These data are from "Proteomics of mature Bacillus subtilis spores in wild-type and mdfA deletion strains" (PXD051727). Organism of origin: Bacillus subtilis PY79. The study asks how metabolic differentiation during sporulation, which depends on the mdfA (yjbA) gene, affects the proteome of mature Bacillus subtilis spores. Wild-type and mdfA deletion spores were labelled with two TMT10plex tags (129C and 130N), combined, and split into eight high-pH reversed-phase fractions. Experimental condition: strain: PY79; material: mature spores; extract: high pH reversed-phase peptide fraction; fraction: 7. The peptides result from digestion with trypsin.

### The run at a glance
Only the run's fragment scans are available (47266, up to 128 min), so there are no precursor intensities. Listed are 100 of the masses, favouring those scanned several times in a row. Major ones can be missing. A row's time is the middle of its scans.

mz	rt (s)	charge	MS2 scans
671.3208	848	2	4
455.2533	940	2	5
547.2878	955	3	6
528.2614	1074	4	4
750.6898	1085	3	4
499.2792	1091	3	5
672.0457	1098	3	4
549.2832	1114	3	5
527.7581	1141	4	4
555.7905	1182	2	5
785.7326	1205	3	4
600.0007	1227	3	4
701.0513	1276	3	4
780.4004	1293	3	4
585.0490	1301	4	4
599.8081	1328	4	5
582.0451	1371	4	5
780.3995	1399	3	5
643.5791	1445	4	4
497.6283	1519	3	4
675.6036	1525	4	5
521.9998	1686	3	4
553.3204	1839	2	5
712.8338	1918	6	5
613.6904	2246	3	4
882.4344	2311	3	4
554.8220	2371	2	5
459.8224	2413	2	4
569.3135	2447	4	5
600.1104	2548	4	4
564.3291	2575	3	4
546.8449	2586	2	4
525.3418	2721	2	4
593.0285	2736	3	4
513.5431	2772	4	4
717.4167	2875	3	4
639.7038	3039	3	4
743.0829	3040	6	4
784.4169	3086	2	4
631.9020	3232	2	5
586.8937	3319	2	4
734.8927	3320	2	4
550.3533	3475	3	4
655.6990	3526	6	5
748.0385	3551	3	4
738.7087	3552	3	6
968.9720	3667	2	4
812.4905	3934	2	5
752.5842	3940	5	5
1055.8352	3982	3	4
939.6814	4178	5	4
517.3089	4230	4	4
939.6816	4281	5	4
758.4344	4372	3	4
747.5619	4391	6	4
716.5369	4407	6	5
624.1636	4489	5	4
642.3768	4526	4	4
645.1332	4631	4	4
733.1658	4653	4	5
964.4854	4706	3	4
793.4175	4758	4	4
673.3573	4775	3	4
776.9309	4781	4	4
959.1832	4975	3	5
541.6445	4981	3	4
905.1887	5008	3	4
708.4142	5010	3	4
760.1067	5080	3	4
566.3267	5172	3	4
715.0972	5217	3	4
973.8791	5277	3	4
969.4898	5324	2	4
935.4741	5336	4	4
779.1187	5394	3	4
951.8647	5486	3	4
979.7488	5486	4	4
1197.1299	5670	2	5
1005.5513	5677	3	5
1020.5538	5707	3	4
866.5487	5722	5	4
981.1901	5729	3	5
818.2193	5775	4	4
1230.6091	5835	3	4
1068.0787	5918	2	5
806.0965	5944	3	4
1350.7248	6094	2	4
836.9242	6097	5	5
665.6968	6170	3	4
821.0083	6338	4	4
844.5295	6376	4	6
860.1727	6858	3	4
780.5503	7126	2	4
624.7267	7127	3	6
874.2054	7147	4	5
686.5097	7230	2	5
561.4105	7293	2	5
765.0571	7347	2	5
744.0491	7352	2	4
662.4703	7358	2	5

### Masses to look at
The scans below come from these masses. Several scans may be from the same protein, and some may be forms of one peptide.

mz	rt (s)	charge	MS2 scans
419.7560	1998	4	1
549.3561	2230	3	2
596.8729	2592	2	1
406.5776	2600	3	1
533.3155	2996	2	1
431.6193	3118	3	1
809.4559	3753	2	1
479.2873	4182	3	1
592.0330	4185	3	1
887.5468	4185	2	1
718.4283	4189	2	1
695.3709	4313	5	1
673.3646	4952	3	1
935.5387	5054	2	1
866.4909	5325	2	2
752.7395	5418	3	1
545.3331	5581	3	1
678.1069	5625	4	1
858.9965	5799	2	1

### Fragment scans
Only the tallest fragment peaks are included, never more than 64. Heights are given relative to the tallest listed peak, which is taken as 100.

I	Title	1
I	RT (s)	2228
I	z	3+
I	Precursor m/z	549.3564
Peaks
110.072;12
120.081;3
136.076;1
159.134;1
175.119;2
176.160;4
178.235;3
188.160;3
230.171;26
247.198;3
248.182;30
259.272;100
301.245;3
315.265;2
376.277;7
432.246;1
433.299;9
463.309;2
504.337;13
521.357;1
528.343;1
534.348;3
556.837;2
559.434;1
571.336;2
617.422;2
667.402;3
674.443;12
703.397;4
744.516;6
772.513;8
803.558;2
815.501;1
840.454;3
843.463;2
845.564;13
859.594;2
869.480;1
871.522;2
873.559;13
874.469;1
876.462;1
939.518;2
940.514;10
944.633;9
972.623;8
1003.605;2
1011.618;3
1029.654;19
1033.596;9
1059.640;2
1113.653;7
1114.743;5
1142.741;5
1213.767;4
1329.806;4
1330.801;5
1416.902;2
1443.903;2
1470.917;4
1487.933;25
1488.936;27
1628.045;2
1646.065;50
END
Sequences that fit:
1. (+229.16)-K(+229.16)GQTVGIAGK(+229.16) [high, 99%]
Assigned peaks:
m/z 376.277: y1
m/z 433.299: y2
m/z 504.337: y3
m/z 617.422: y4
m/z 674.443: y5
m/z 1059.640: y9
m/z 772.513: b3
m/z 873.559: b4
m/z 972.623: b5
m/z 1029.654: b6
m/z 1142.741: b7
m/z 1213.767: b8
m/z 559.434: a1
m/z 744.516: a3
m/z 845.564: a4
m/z 944.633: a5
m/z 1114.743: a7
m/z 1646.065: prec
m/z 230.171: whole tag

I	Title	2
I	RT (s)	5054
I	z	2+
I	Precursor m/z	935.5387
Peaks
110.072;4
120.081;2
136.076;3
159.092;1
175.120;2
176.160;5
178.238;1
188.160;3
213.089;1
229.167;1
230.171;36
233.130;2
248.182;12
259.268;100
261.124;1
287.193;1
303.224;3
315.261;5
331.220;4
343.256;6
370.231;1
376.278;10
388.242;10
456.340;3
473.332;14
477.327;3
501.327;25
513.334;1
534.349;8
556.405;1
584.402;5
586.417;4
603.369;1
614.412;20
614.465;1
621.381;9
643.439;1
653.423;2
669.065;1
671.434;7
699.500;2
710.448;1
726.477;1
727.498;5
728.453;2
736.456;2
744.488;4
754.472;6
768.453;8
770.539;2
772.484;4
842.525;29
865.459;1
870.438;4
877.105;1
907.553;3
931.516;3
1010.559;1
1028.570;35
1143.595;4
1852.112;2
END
Sequences that fit:
1. (+229.16)-TGLLIDPYFSGTK(+229.16) [high, 99%]
Assigned peaks:
m/z 376.278: y1
m/z 477.327: y2
m/z 534.349: y3
m/z 621.381: y4
m/z 768.453: y5
m/z 931.516: y6
m/z 1028.570: y7
m/z 1143.595: y8
m/z 331.220: b1
m/z 388.242: b2
m/z 501.327: b3
m/z 614.412: b4
m/z 727.498: b5
m/z 842.525: b6
m/z 603.369: y4-H2O
m/z 1010.559: y7-H2O
m/z 370.231: b2-H2O
m/z 303.224: a1
m/z 473.332: a3
m/z 586.417: a4
m/z 699.500: a5
m/z 213.089: int DP
m/z 233.130: int PY-CO
m/z 261.124: int PY
m/z 120.081: imm(F)
m/z 136.076: imm(Y)
m/z 230.171: whole tag

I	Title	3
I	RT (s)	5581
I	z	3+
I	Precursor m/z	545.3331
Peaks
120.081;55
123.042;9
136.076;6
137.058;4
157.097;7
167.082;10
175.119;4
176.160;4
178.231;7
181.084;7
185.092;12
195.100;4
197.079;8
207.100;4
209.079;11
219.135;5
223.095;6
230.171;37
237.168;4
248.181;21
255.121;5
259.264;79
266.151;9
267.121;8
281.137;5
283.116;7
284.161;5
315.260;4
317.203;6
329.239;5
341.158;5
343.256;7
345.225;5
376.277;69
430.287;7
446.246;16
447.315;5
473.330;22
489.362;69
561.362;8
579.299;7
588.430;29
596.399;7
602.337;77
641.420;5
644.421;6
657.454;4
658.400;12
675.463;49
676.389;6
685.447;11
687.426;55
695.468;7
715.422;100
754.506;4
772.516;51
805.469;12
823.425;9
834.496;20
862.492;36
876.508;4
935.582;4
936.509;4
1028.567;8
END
Sequences that fit:
1. (+229.16)-SLDGLFPSVLK(+229.16) [high, 99%]
Assigned peaks:
m/z 376.277: y1
m/z 489.362: y2
m/z 588.430: y3
m/z 675.463: y4
m/z 772.516: y5
m/z 317.203: b1
m/z 430.287: b2
m/z 602.337: b4
m/z 715.422: b5
m/z 862.492: b6
m/z 657.454: y4-H2O
m/z 754.506: y5-H2O
m/z 1028.567: b8-H2O
m/z 687.426: a5
m/z 834.496: a6
m/z 157.097: int PS-CO
m/z 167.082: int PS-H2O
m/z 185.092: int PS
m/z 266.151: int PSV-H2O
m/z 284.161: int PSV
m/z 120.081: imm(F)
m/z 230.171: whole tag

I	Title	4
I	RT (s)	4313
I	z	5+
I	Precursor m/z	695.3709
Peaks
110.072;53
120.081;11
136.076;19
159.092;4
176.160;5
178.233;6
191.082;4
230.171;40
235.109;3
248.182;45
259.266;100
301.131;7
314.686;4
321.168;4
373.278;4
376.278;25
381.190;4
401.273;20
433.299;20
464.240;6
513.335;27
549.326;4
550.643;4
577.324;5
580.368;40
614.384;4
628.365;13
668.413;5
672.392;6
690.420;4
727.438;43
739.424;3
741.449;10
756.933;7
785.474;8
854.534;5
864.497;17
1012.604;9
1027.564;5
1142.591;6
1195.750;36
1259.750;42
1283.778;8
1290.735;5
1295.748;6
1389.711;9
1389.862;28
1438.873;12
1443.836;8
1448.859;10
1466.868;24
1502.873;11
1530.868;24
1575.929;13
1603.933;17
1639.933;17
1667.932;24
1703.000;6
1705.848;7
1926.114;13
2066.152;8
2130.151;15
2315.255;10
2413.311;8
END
Sequences that fit:
1. (+229.16)-SM(+15.99)LPEVK(+229.16)PSSHVYAETVDYHFFGK(+229.16) as its M+1 isotope [high, 99%]
Assigned peaks:
m/z 376.278: y1
m/z 433.299: y2
m/z 580.368: y3
m/z 727.438: y4
m/z 864.497: y5
m/z 1027.564: y6
m/z 1142.591: y7
m/z 1705.848: y12
m/z 464.240: b2
m/z 577.324: b3
m/z 1259.750: b7
m/z 1443.836: b9
m/z 1530.868: b10
m/z 1667.932: b11
m/z 2130.151: b15
m/z 739.424: b5-CH4SO
m/z 1195.750: b7-CH4SO
m/z 1466.868: b10-CH4SO
m/z 756.933: b10-H2O(2+)
m/z 1603.933: b11-CH4SO
m/z 1703.000: b12-CH4SO
m/z 2066.152: b15-CH4SO
m/z 549.326: a3
m/z 1502.873: a10
m/z 1639.933: a11
m/z 110.072: imm(H)
m/z 120.081: imm(F)
m/z 136.076: imm(Y)
m/z 230.171: whole tag

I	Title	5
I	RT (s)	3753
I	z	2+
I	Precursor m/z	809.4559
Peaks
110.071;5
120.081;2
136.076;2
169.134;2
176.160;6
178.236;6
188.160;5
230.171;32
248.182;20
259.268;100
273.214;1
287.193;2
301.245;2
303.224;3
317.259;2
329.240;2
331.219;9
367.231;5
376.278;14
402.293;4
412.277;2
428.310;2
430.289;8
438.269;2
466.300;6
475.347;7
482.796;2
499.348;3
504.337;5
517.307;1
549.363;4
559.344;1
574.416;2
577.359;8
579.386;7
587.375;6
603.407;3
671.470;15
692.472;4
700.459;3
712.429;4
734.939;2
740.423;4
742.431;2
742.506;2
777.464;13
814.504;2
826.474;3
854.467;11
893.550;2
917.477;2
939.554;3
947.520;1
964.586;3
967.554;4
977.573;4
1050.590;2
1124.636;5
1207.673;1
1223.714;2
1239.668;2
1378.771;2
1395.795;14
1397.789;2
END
Sequences that fit:
1. (+229.16)-TVFYNLM(+15.99)QK(+229.16) [high, 99%]
Assigned peaks:
m/z 376.278: y1
m/z 504.337: y2
m/z 331.219: b1
m/z 430.289: b2
m/z 577.359: b3
m/z 740.423: b4
m/z 854.467: b5
m/z 967.554: b6
m/z 587.375: y3-CH4SO
m/z 700.459: y4-CH4SO
m/z 814.504: y5-CH4SO
m/z 977.573: y6-CH4SO
m/z 1124.636: y7-CH4SO
m/z 1223.714: y8-CH4SO
m/z 412.277: b2-H2O
m/z 559.344: b3-H2O
m/z 1050.590: b7-CH4SO
m/z 303.224: a1
m/z 402.293: a2
m/z 549.363: a3
m/z 712.429: a4
m/z 826.474: a5
m/z 939.554: a6
m/z 777.464: prec-CH4SO(2+)
m/z 120.081: imm(F)
m/z 136.076: imm(Y)
m/z 230.171: whole tag

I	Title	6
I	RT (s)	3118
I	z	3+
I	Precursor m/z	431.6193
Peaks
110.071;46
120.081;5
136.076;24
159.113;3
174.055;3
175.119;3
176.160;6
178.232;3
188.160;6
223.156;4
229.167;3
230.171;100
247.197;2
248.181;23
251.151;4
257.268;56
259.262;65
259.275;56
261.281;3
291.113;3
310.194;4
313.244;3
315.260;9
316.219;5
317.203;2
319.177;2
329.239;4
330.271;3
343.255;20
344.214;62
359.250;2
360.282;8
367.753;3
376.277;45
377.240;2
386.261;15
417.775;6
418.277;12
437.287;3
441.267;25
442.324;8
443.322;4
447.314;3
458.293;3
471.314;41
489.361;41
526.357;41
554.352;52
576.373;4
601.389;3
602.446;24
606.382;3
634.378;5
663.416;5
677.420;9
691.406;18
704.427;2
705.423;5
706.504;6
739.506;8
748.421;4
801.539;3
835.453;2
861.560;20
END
Sequences that fit:
1. (+229.16)-NPIHLIK(+229.16) [fairly high, 90%]
Assigned peaks:
m/z 376.277: y1
m/z 489.361: y2
m/z 602.446: y3
m/z 739.506: y4
m/z 344.214: b1
m/z 441.267: b2
m/z 554.352: b3
m/z 691.406: b4
m/z 359.250: y1-NH3
m/z 316.219: a1
m/z 526.357: a3
m/z 663.416: a4
m/z 110.071: imm(H)
m/z 230.171: whole tag

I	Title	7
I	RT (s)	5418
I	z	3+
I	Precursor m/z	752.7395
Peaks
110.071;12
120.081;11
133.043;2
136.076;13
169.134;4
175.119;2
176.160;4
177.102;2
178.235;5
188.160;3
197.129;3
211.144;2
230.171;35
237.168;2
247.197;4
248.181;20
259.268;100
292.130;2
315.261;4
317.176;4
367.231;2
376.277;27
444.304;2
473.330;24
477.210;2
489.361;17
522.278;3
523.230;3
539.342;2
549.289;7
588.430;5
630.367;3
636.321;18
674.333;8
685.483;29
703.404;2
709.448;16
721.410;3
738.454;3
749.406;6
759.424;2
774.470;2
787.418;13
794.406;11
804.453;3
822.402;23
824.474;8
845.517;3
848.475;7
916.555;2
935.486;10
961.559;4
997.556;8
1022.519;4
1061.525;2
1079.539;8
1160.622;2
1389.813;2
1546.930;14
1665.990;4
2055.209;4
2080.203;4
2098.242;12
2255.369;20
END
Sequences that fit:
1. (+229.16)-YENWISGFNAC(+57.02)PVLK(+229.16) [fairly high, 90%]
Assigned peaks:
m/z 376.277: y1
m/z 489.361: y2
m/z 588.430: y3
m/z 685.483: y4
m/z 845.517: y5
m/z 916.555: y6
m/z 522.278: b2
m/z 636.321: b3
m/z 822.402: b4
m/z 935.486: b5
m/z 1022.519: b6
m/z 1079.539: b7
m/z 1061.525: b7-H2O
m/z 794.406: a4
m/z 292.130: int SGF
m/z 120.081: imm(F)
m/z 133.043: imm(C(cam))
m/z 136.076: imm(Y)
m/z 230.171: whole tag
Probably co-isolated: (+229.16)-GFDSIVLLK(+229.16)DGLYK(+229.16) (3+), giving y2 539.342, b3 549.289, y4 709.448, b5 749.406, y5 824.474, b6 848.475, b7 961.559, b10 1546.930

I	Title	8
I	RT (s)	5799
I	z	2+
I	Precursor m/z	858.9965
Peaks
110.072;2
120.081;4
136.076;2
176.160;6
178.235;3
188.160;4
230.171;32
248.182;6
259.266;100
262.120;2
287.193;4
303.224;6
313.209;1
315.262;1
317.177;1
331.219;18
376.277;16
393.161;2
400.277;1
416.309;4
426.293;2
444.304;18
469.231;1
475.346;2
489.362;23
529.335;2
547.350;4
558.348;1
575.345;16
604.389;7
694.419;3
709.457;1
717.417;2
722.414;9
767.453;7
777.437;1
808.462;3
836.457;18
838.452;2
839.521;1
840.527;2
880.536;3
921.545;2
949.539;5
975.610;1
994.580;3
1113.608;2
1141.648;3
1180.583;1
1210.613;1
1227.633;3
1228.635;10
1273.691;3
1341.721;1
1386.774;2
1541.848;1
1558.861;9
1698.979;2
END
Sequences that fit:
1. (+229.16)-TLMFNIYDLK(+229.16) as its M+1 isotope [high, 99%]
Assigned peaks:
m/z 376.277: y1
m/z 489.362: y2
m/z 604.389: y3
m/z 767.453: y4
m/z 880.536: y5
m/z 994.580: y6
m/z 1141.648: y7
m/z 331.219: b1
m/z 444.304: b2
m/z 575.345: b3
m/z 722.414: b4
m/z 836.457: b5
m/z 949.539: b6
m/z 1227.633: b8
m/z 426.293: b2-H2O
m/z 1210.613: b8-NH3
m/z 303.224: a1
m/z 416.309: a2
m/z 547.350: a3
m/z 694.419: a4
m/z 808.462: a5
m/z 921.545: a6
m/z 262.120: int FN
m/z 393.161: int MFN
m/z 120.081: imm(F)
m/z 136.076: imm(Y)
m/z 230.171: whole tag
m/z 1228.635: b8 M+1

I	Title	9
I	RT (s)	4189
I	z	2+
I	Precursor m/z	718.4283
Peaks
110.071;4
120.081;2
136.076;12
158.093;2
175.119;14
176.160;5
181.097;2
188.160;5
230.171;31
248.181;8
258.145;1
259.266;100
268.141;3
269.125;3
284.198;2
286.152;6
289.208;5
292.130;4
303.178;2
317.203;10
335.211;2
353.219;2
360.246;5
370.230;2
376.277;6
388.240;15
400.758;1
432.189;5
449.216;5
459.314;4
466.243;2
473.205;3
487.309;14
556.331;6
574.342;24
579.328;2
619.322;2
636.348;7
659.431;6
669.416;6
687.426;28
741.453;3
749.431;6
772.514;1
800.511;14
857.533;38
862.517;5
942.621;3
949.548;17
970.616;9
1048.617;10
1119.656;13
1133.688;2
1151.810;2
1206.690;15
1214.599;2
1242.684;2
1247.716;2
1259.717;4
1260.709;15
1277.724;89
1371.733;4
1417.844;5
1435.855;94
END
Sequences that fit:
1. (+229.16)-SAVSLIGLYQR [high, 99%]
Assigned peaks:
m/z 175.119: y1
m/z 303.178: y2
m/z 466.243: y3
m/z 579.328: y4
m/z 636.348: y5
m/z 749.431: y6
m/z 862.517: y7
m/z 949.548: y8
m/z 1048.617: y9
m/z 1119.656: y10
m/z 317.203: b1
m/z 388.240: b2
m/z 487.309: b3
m/z 574.342: b4
m/z 687.426: b5
m/z 800.511: b6
m/z 857.533: b7
m/z 970.616: b8
m/z 1133.688: b9
m/z 158.093: y1-NH3
m/z 286.152: y2-NH3
m/z 449.216: y3-NH3
m/z 619.322: y5-NH3
m/z 370.230: b2-H2O
m/z 556.331: b4-H2O
m/z 669.416: b5-H2O
m/z 289.208: a1
m/z 360.246: a2
m/z 459.314: a3
m/z 659.431: a5
m/z 772.514: a6
m/z 942.621: a8
m/z 1435.855: prec
m/z 258.145: int AVS
m/z 284.198: int LIG
m/z 136.076: imm(Y)
m/z 230.171: whole tag

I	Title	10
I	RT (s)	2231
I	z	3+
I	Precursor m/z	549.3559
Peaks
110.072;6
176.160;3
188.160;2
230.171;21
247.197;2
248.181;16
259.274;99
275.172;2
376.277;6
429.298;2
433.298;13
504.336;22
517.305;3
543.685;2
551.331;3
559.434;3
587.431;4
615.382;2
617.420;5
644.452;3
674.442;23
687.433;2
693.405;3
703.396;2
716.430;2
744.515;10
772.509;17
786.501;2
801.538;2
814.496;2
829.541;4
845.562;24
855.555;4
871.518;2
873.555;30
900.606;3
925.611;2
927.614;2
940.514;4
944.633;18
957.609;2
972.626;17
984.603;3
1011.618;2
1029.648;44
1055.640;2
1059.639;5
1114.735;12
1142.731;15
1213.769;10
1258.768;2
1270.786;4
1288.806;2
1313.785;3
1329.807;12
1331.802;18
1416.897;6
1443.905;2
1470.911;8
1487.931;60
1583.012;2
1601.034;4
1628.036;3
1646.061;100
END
The same precursor as scan 1 and at about the same time. Recurring here: scan 1's b7, b8, y1, y2, y3, y4, y5 and y9.
Sequences that fit:
1. (+229.16)-K(+229.16)GQTVGIAGK(+229.16) [high, 99%]
Assigned peaks:
m/z 376.277: y1
m/z 433.298: y2
m/z 504.336: y3
m/z 617.420: y4
m/z 674.442: y5
m/z 1059.639: y9
m/z 587.431: b1
m/z 644.452: b2
m/z 772.509: b3
m/z 873.555: b4
m/z 972.626: b5
m/z 1029.648: b6
m/z 1142.731: b7
m/z 1213.769: b8
m/z 1270.786: b9
m/z 984.603: y8-H2O
m/z 855.555: b4-H2O
m/z 559.434: a1
m/z 744.515: a3
m/z 845.562: a4
m/z 944.633: a5
m/z 1114.735: a7
m/z 543.685: prec-NH3(3+)
m/z 1646.061: prec
m/z 230.171: whole tag

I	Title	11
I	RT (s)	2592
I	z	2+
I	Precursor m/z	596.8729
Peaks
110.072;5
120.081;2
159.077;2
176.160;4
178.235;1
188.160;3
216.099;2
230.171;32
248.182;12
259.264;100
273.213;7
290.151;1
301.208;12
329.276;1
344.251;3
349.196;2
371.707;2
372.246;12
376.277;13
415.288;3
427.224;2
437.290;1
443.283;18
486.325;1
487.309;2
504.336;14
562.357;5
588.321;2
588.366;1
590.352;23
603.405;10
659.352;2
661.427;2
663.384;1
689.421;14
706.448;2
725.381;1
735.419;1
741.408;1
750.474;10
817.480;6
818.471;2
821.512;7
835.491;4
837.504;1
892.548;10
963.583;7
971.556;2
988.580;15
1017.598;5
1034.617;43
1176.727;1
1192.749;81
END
Sequences that fit:
1. (+229.16)-AAAFVQK(+229.16) [fairly high, 90%]
Assigned peaks:
m/z 376.277: y1
m/z 504.336: y2
m/z 603.405: y3
m/z 750.474: y4
m/z 821.512: y5
m/z 892.548: y6
m/z 301.208: b1
m/z 372.246: b2
m/z 443.283: b3
m/z 590.352: b4
m/z 689.421: b5
m/z 817.480: b6
m/z 486.325: y2-H2O
m/z 487.309: y2-NH3
m/z 273.213: a1
m/z 344.251: a2
m/z 415.288: a3
m/z 562.357: a4
m/z 661.427: a5
m/z 588.366: prec-NH3(2+)
m/z 1192.749: prec
m/z 290.151: int AAF
m/z 120.081: imm(F)
m/z 230.171: whole tag

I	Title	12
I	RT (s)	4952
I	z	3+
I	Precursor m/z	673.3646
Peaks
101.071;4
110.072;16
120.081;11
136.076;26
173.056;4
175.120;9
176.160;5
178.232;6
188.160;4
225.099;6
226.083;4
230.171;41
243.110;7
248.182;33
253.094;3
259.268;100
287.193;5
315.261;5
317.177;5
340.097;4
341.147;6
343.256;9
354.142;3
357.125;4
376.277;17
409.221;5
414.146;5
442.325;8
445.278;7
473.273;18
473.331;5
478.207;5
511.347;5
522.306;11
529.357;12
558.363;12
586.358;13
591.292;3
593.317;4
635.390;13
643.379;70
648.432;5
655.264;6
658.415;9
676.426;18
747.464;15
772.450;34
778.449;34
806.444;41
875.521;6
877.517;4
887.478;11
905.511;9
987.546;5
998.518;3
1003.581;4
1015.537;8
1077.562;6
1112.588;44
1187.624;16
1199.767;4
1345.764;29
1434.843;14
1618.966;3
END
Sequences that fit:
1. (+229.16)-GWIGYVPQDHLLFSR as its M+1 isotope [high, 99%]
Assigned peaks:
m/z 175.120: y1
m/z 409.221: y3
m/z 522.306: y4
m/z 635.390: y5
m/z 772.450: y6
m/z 887.478: y7
m/z 1015.537: y8
m/z 1112.588: y9
m/z 287.193: b1
m/z 473.273: b2
m/z 586.358: b3
m/z 643.379: b4
m/z 806.444: b5
m/z 905.511: b6
m/z 998.518: y8-NH3
m/z 445.278: a2
m/z 558.363: a3
m/z 778.449: a5
m/z 877.517: a6
m/z 225.099: int DH-CO
m/z 253.094: int DH
m/z 341.147: int PQD
m/z 478.207: int PQDH
m/z 591.292: int PQDHL
m/z 101.071: imm(Q)
m/z 110.072: imm(H)
m/z 120.081: imm(F)
m/z 136.076: imm(Y)
m/z 230.171: whole tag

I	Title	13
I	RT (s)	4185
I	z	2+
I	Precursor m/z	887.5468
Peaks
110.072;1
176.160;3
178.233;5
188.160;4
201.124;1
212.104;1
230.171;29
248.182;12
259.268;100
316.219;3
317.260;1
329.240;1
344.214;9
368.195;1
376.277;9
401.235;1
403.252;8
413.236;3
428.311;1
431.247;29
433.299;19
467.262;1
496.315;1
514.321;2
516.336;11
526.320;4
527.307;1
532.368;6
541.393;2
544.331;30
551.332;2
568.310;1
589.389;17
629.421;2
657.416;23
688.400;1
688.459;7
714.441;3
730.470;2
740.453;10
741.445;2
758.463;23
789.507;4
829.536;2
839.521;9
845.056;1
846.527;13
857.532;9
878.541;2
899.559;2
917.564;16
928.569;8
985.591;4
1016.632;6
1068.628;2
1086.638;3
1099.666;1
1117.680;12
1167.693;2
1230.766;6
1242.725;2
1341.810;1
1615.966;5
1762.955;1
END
Sequences that fit:
1. (+229.16)-NSIITVAGTVGVGK(+229.16) [high, 99%]
Assigned peaks:
m/z 376.277: y1
m/z 433.299: y2
m/z 532.368: y3
m/z 589.389: y4
m/z 688.459: y5
m/z 789.507: y6
m/z 846.527: y7
m/z 917.564: y8
m/z 1016.632: y9
m/z 1117.680: y10
m/z 1230.766: y11
m/z 344.214: b1
m/z 431.247: b2
m/z 544.331: b3
m/z 657.416: b4
m/z 758.463: b5
m/z 857.532: b6
m/z 928.569: b7
m/z 985.591: b8
m/z 1086.638: b9
m/z 1242.725: b11
m/z 1341.810: b12
m/z 899.559: y8-H2O
m/z 1099.666: y10-H2O
m/z 413.236: b2-H2O
m/z 526.320: b3-H2O
m/z 527.307: b3-NH3
m/z 740.453: b5-H2O
m/z 839.521: b6-H2O
m/z 1068.628: b9-H2O
m/z 1167.693: b10-H2O
m/z 316.219: a1
m/z 403.252: a2
m/z 516.336: a3
m/z 629.421: a4
m/z 730.470: a5
m/z 829.536: a6
m/z 878.541: prec-H2O(2+)
m/z 201.124: int SI
m/z 230.171: whole tag

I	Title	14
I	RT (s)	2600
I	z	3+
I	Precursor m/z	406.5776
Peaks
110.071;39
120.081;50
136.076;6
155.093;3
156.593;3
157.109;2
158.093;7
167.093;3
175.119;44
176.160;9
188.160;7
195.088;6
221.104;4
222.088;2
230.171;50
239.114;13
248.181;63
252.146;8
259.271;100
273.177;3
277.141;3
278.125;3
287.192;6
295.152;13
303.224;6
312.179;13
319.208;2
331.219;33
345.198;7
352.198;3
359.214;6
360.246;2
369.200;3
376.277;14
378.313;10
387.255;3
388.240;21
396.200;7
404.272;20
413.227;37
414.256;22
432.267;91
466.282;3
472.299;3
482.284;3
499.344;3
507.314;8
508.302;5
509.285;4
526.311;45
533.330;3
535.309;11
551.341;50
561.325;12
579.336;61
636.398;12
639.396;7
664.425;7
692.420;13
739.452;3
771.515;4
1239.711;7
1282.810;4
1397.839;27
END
Sequences that fit:
1. (+229.16)-TTFILTHR [high, 99%]
Assigned peaks:
m/z 175.119: y1
m/z 312.179: y2
m/z 156.593: y2(2+)
m/z 413.227: y3
m/z 526.311: y4
m/z 639.396: y5
m/z 331.219: b1
m/z 432.267: b2
m/z 579.336: b3
m/z 692.420: b4
m/z 157.109: y1-H2O
m/z 158.093: y1-NH3
m/z 295.152: y2-NH3
m/z 396.200: y3-NH3
m/z 508.302: y4-H2O
m/z 509.285: y4-NH3
m/z 414.256: b2-H2O
m/z 561.325: b3-H2O
m/z 303.224: a1
m/z 404.272: a2
m/z 551.341: a3
m/z 664.425: a4
m/z 221.104: int TH-H2O
m/z 239.114: int TH
m/z 352.198: int LTH
m/z 110.071: imm(H)
m/z 120.081: imm(F)
m/z 230.171: whole tag

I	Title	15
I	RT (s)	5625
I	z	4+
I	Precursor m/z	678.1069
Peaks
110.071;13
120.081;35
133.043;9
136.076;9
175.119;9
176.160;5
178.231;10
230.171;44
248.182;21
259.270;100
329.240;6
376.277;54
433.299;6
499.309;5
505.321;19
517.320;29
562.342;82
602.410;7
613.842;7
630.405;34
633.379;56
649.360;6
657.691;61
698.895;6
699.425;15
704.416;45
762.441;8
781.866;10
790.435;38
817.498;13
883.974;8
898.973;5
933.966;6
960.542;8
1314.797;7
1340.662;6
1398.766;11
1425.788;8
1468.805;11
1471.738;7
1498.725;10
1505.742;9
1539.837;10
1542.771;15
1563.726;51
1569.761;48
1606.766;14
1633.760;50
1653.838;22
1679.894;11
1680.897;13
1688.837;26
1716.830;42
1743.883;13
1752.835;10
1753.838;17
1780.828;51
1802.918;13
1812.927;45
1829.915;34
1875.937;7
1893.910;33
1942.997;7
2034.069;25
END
Sequences that fit:
1. (+229.16)-SLSLC(+57.02)LGC(+57.02)RAC(+57.02)EPVC(+57.02)PSGVK(+229.16) as its M+1 isotope [medium, 70%]
Assigned peaks:
m/z 376.277: y1
m/z 517.320: b3
m/z 630.405: b4
m/z 790.435: b5
m/z 960.542: b7
m/z 699.425: y5-NH3
m/z 499.309: b3-H2O
m/z 602.410: a4
m/z 762.441: a5
m/z 133.043: imm(C(cam))
m/z 230.171: whole tag

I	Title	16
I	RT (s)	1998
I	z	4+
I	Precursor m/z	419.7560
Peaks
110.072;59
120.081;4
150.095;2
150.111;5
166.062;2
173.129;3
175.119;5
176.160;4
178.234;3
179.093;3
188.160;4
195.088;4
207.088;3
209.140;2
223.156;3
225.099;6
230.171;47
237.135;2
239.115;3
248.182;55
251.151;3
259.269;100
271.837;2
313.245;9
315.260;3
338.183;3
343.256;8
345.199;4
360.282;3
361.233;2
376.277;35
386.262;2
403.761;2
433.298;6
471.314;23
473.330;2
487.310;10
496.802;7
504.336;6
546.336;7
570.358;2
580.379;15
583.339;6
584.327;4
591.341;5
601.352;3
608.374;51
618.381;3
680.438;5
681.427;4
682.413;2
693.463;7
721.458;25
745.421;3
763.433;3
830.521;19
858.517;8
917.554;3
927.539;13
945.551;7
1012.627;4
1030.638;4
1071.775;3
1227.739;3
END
Sequences that fit:
1. (+229.16)-LQHIHSINQK(+229.16) [high, 99%]
Assigned peaks:
m/z 376.277: y1
m/z 504.336: y2
m/z 618.381: y3
m/z 343.256: b1
m/z 471.314: b2
m/z 608.374: b3
m/z 721.458: b4
m/z 361.233: b4(2+)
m/z 858.517: b5
m/z 945.551: b6
m/z 487.310: y2-NH3
m/z 601.352: y3-NH3
m/z 927.539: b6-H2O
m/z 315.260: a1
m/z 580.379: a3
m/z 693.463: a4
m/z 830.521: a5
m/z 917.554: a6
m/z 207.088: int HS-H2O
m/z 223.156: int HI-CO
m/z 225.099: int HS
m/z 251.151: int HI
m/z 338.183: int IHS
m/z 110.072: imm(H)
m/z 230.171: whole tag

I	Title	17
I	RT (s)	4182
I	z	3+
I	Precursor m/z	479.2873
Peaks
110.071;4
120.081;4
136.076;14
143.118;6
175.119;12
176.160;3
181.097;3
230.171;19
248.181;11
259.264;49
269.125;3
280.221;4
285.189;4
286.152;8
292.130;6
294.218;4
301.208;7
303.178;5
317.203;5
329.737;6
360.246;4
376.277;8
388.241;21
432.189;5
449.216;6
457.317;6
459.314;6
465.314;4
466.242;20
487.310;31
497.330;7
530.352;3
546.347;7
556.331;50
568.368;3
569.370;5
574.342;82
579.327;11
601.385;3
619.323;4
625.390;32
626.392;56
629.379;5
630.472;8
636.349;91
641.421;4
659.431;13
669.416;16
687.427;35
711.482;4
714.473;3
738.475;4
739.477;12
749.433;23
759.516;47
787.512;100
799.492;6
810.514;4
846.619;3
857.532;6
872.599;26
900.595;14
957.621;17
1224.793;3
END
The same neutral mass as scan 9, in a different charge state and at about the same time. Shared peaks include scan 9's b5, b7, y1, y2, y3, y4, y5 and y6.
Sequences that fit:
1. (+229.16)-SAVSLIGLYQR [high, 99%]
Assigned peaks:
m/z 175.119: y1
m/z 303.178: y2
m/z 466.242: y3
m/z 579.327: y4
m/z 636.349: y5
m/z 749.433: y6
m/z 317.203: b1
m/z 388.241: b2
m/z 487.310: b3
m/z 574.342: b4
m/z 687.427: b5
m/z 857.532: b7
m/z 286.152: y2-NH3
m/z 449.216: y3-NH3
m/z 619.323: y5-NH3
m/z 556.331: b4-H2O
m/z 669.416: b5-H2O
m/z 360.246: a2
m/z 459.314: a3
m/z 546.347: a4
m/z 659.431: a5
m/z 292.130: int YQ
m/z 136.076: imm(Y)
m/z 230.171: whole tag

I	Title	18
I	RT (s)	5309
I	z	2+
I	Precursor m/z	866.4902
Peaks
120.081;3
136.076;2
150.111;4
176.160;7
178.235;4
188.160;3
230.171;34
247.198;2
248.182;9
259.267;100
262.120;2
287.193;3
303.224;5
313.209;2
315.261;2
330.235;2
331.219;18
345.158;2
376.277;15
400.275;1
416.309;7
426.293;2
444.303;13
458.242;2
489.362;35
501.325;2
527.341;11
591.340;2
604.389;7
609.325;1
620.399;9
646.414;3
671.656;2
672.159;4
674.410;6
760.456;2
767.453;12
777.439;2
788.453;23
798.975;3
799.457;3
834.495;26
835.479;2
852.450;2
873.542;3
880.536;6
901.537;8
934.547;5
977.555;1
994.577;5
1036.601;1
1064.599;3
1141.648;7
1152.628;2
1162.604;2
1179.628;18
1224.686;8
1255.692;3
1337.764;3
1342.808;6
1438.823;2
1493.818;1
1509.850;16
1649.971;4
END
Sequences that fit:
1. (+229.16)-TLM(+15.99)FNIYDLK(+229.16) [high, 99%]
Assigned peaks:
m/z 376.277: y1
m/z 489.362: y2
m/z 604.389: y3
m/z 767.453: y4
m/z 880.536: y5
m/z 994.577: y6
m/z 1141.648: y7
m/z 331.219: b1
m/z 444.303: b2
m/z 591.340: b3
m/z 852.450: b5
m/z 977.555: y6-NH3
m/z 1224.686: y8-CH4SO
m/z 1337.764: y9-CH4SO
m/z 426.293: b2-H2O
m/z 527.341: b3-CH4SO
m/z 674.410: b4-CH4SO
m/z 788.453: b5-CH4SO
m/z 901.537: b6-CH4SO
m/z 1064.599: b7-CH4SO
m/z 1179.628: b8-CH4SO
m/z 303.224: a1
m/z 416.309: a2
m/z 834.495: prec-CH4SO(2+)
m/z 120.081: imm(F)
m/z 136.076: imm(Y)
m/z 230.171: whole tag

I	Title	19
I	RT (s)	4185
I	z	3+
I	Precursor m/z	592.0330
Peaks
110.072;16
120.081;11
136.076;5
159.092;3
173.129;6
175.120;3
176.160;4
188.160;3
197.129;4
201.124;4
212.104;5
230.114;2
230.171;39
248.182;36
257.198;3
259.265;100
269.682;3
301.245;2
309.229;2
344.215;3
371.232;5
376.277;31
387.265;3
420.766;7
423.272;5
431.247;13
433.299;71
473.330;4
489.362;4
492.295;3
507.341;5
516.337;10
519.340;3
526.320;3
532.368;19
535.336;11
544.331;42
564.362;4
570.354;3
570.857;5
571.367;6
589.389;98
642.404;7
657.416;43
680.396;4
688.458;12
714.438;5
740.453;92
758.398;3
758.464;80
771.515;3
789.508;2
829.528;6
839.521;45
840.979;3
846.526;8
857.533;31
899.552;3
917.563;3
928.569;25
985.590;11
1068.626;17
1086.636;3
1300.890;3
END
The same neutral mass as scan 13, in a different charge state and at about the same time. The peaks in common include scan 13's y1, y2, y3, y4, y5, y6, y7 and y8.
Sequences that fit:
1. (+229.16)-NSIITVAGTVGVGK(+229.16) [high, 99%]
Assigned peaks:
m/z 376.277: y1
m/z 433.299: y2
m/z 532.368: y3
m/z 589.389: y4
m/z 688.458: y5
m/z 789.508: y6
m/z 846.526: y7
m/z 917.563: y8
m/z 344.215: b1
m/z 431.247: b2
m/z 544.331: b3
m/z 657.416: b4
m/z 758.464: b5
m/z 857.533: b6
m/z 928.569: b7
m/z 985.590: b8
m/z 1086.636: b9
m/z 899.552: y8-H2O
m/z 526.320: b3-H2O
m/z 740.453: b5-H2O
m/z 839.521: b6-H2O
m/z 1068.626: b9-H2O
m/z 516.337: a3
m/z 173.129: int SI-CO
m/z 201.124: int SI
m/z 212.104: int AGT-H2O
m/z 230.114: int AGT
m/z 230.171: whole tag

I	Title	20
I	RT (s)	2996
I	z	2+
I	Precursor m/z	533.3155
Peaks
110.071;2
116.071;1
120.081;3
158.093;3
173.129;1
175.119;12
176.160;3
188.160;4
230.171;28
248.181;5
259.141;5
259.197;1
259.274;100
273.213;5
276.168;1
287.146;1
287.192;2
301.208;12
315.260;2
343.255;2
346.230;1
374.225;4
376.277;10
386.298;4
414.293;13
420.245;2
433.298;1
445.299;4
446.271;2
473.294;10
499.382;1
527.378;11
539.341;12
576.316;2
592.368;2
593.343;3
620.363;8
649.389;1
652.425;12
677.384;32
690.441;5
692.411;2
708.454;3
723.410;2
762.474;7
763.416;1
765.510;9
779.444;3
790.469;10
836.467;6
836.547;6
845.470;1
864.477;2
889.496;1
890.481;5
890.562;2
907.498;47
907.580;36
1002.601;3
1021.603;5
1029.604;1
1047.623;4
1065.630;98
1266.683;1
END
Sequences that fit:
1. (+229.16)-GSVFGLTR [high, 99%]
Assigned peaks:
m/z 175.119: y1
m/z 276.168: y2
m/z 446.271: y4
m/z 593.343: y5
m/z 692.411: y6
m/z 779.444: y7
m/z 287.192: b1
m/z 374.225: b2
m/z 473.294: b3
m/z 620.363: b4
m/z 677.384: b5
m/z 790.469: b6
m/z 158.093: y1-NH3
m/z 259.141: y2-NH3
m/z 576.316: y5-NH3
m/z 259.197: a1
m/z 346.230: a2
m/z 445.299: a3
m/z 592.368: a4
m/z 649.389: a5
m/z 762.474: a6
m/z 1065.630: prec
m/z 120.081: imm(F)
m/z 230.171: whole tag

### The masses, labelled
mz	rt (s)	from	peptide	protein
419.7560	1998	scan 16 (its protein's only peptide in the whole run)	(+229.16)-LQHIHSINQK(+229.16)	yceG (rests on one peptide)
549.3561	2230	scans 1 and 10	(+229.16)-K(+229.16)GQTVGIAGK(+229.16)	yheI
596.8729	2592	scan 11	(+229.16)-AAAFVQK(+229.16)	glcF
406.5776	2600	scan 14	(+229.16)-TTFILTHR	yheI
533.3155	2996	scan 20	(+229.16)-GSVFGLTR	glpK
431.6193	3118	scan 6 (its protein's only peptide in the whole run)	(+229.16)-NPIHLIK(+229.16)	tagB (rests on one peptide)
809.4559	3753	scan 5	(+229.16)-TVFYNLM(+15.99)QK(+229.16)	hemW
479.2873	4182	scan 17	(+229.16)-SAVSLIGLYQR	glcF
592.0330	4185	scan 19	(+229.16)-NSIITVAGTVGVGK(+229.16)	dck
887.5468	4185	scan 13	(+229.16)-NSIITVAGTVGVGK(+229.16)	dck
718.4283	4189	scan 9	(+229.16)-SAVSLIGLYQR	glcF
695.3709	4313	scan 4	(+229.16)-SM(+15.99)LPEVK(+229.16)PSSHVYAETVDYHFFGK(+229.16) as its M+1 isotope	glpK
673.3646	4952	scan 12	(+229.16)-GWIGYVPQDHLLFSR as its M+1 isotope	yheI
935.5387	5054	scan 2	(+229.16)-TGLLIDPYFSGTK(+229.16)	glpK
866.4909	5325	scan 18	(+229.16)-TLM(+15.99)FNIYDLK(+229.16)	glpK
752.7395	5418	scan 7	(+229.16)-YENWISGFNAC(+57.02)PVLK(+229.16)	dck
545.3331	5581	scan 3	(+229.16)-SLDGLFPSVLK(+229.16)	hemW
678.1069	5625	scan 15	(+229.16)-SLSLC(+57.02)LGC(+57.02)RAC(+57.02)EPVC(+57.02)PSGVK(+229.16) as its M+1 isotope (uncertain)	glcF, if the peptide is right
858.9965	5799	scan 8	(+229.16)-TLMFNIYDLK(+229.16) as its M+1 isotope	glpK

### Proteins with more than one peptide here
- Scans 1, 10, 12 and 14: 3 peptides of Probable multidrug resistance ABC transporter ATP-binding/permease protein YheI (yheI, O07550). These scans cover residues 363-372, 412-426 and 525-532 of its 585 residues.
- Scans 2, 4, 8, 18 and 20: 4 peptides of Glycerol kinase (glpK, P18157). These scans cover residues 127-139, 188-197, 211-234 and 361-368 of its 496 residues.
- Scans 3 and 5: 2 peptides of Heme chaperone HemW (hemW, P54304). These scans cover residues 197-205 and 333-343 of its 379 residues.
- Scans 7, 13 and 19: 2 peptides of Deoxyadenosine/deoxycytidine kinase (dck, P37529). These scans cover residues 9-22 and 171-185 of its 217 residues.
- Scans 9, 11 and 17: 2 peptides of Probable glycolate oxidase iron-sulfur subunit (glcF, P94534). These scans cover residues 135-145 and 297-303 of its 444 residues. Scan 15 may belong here too.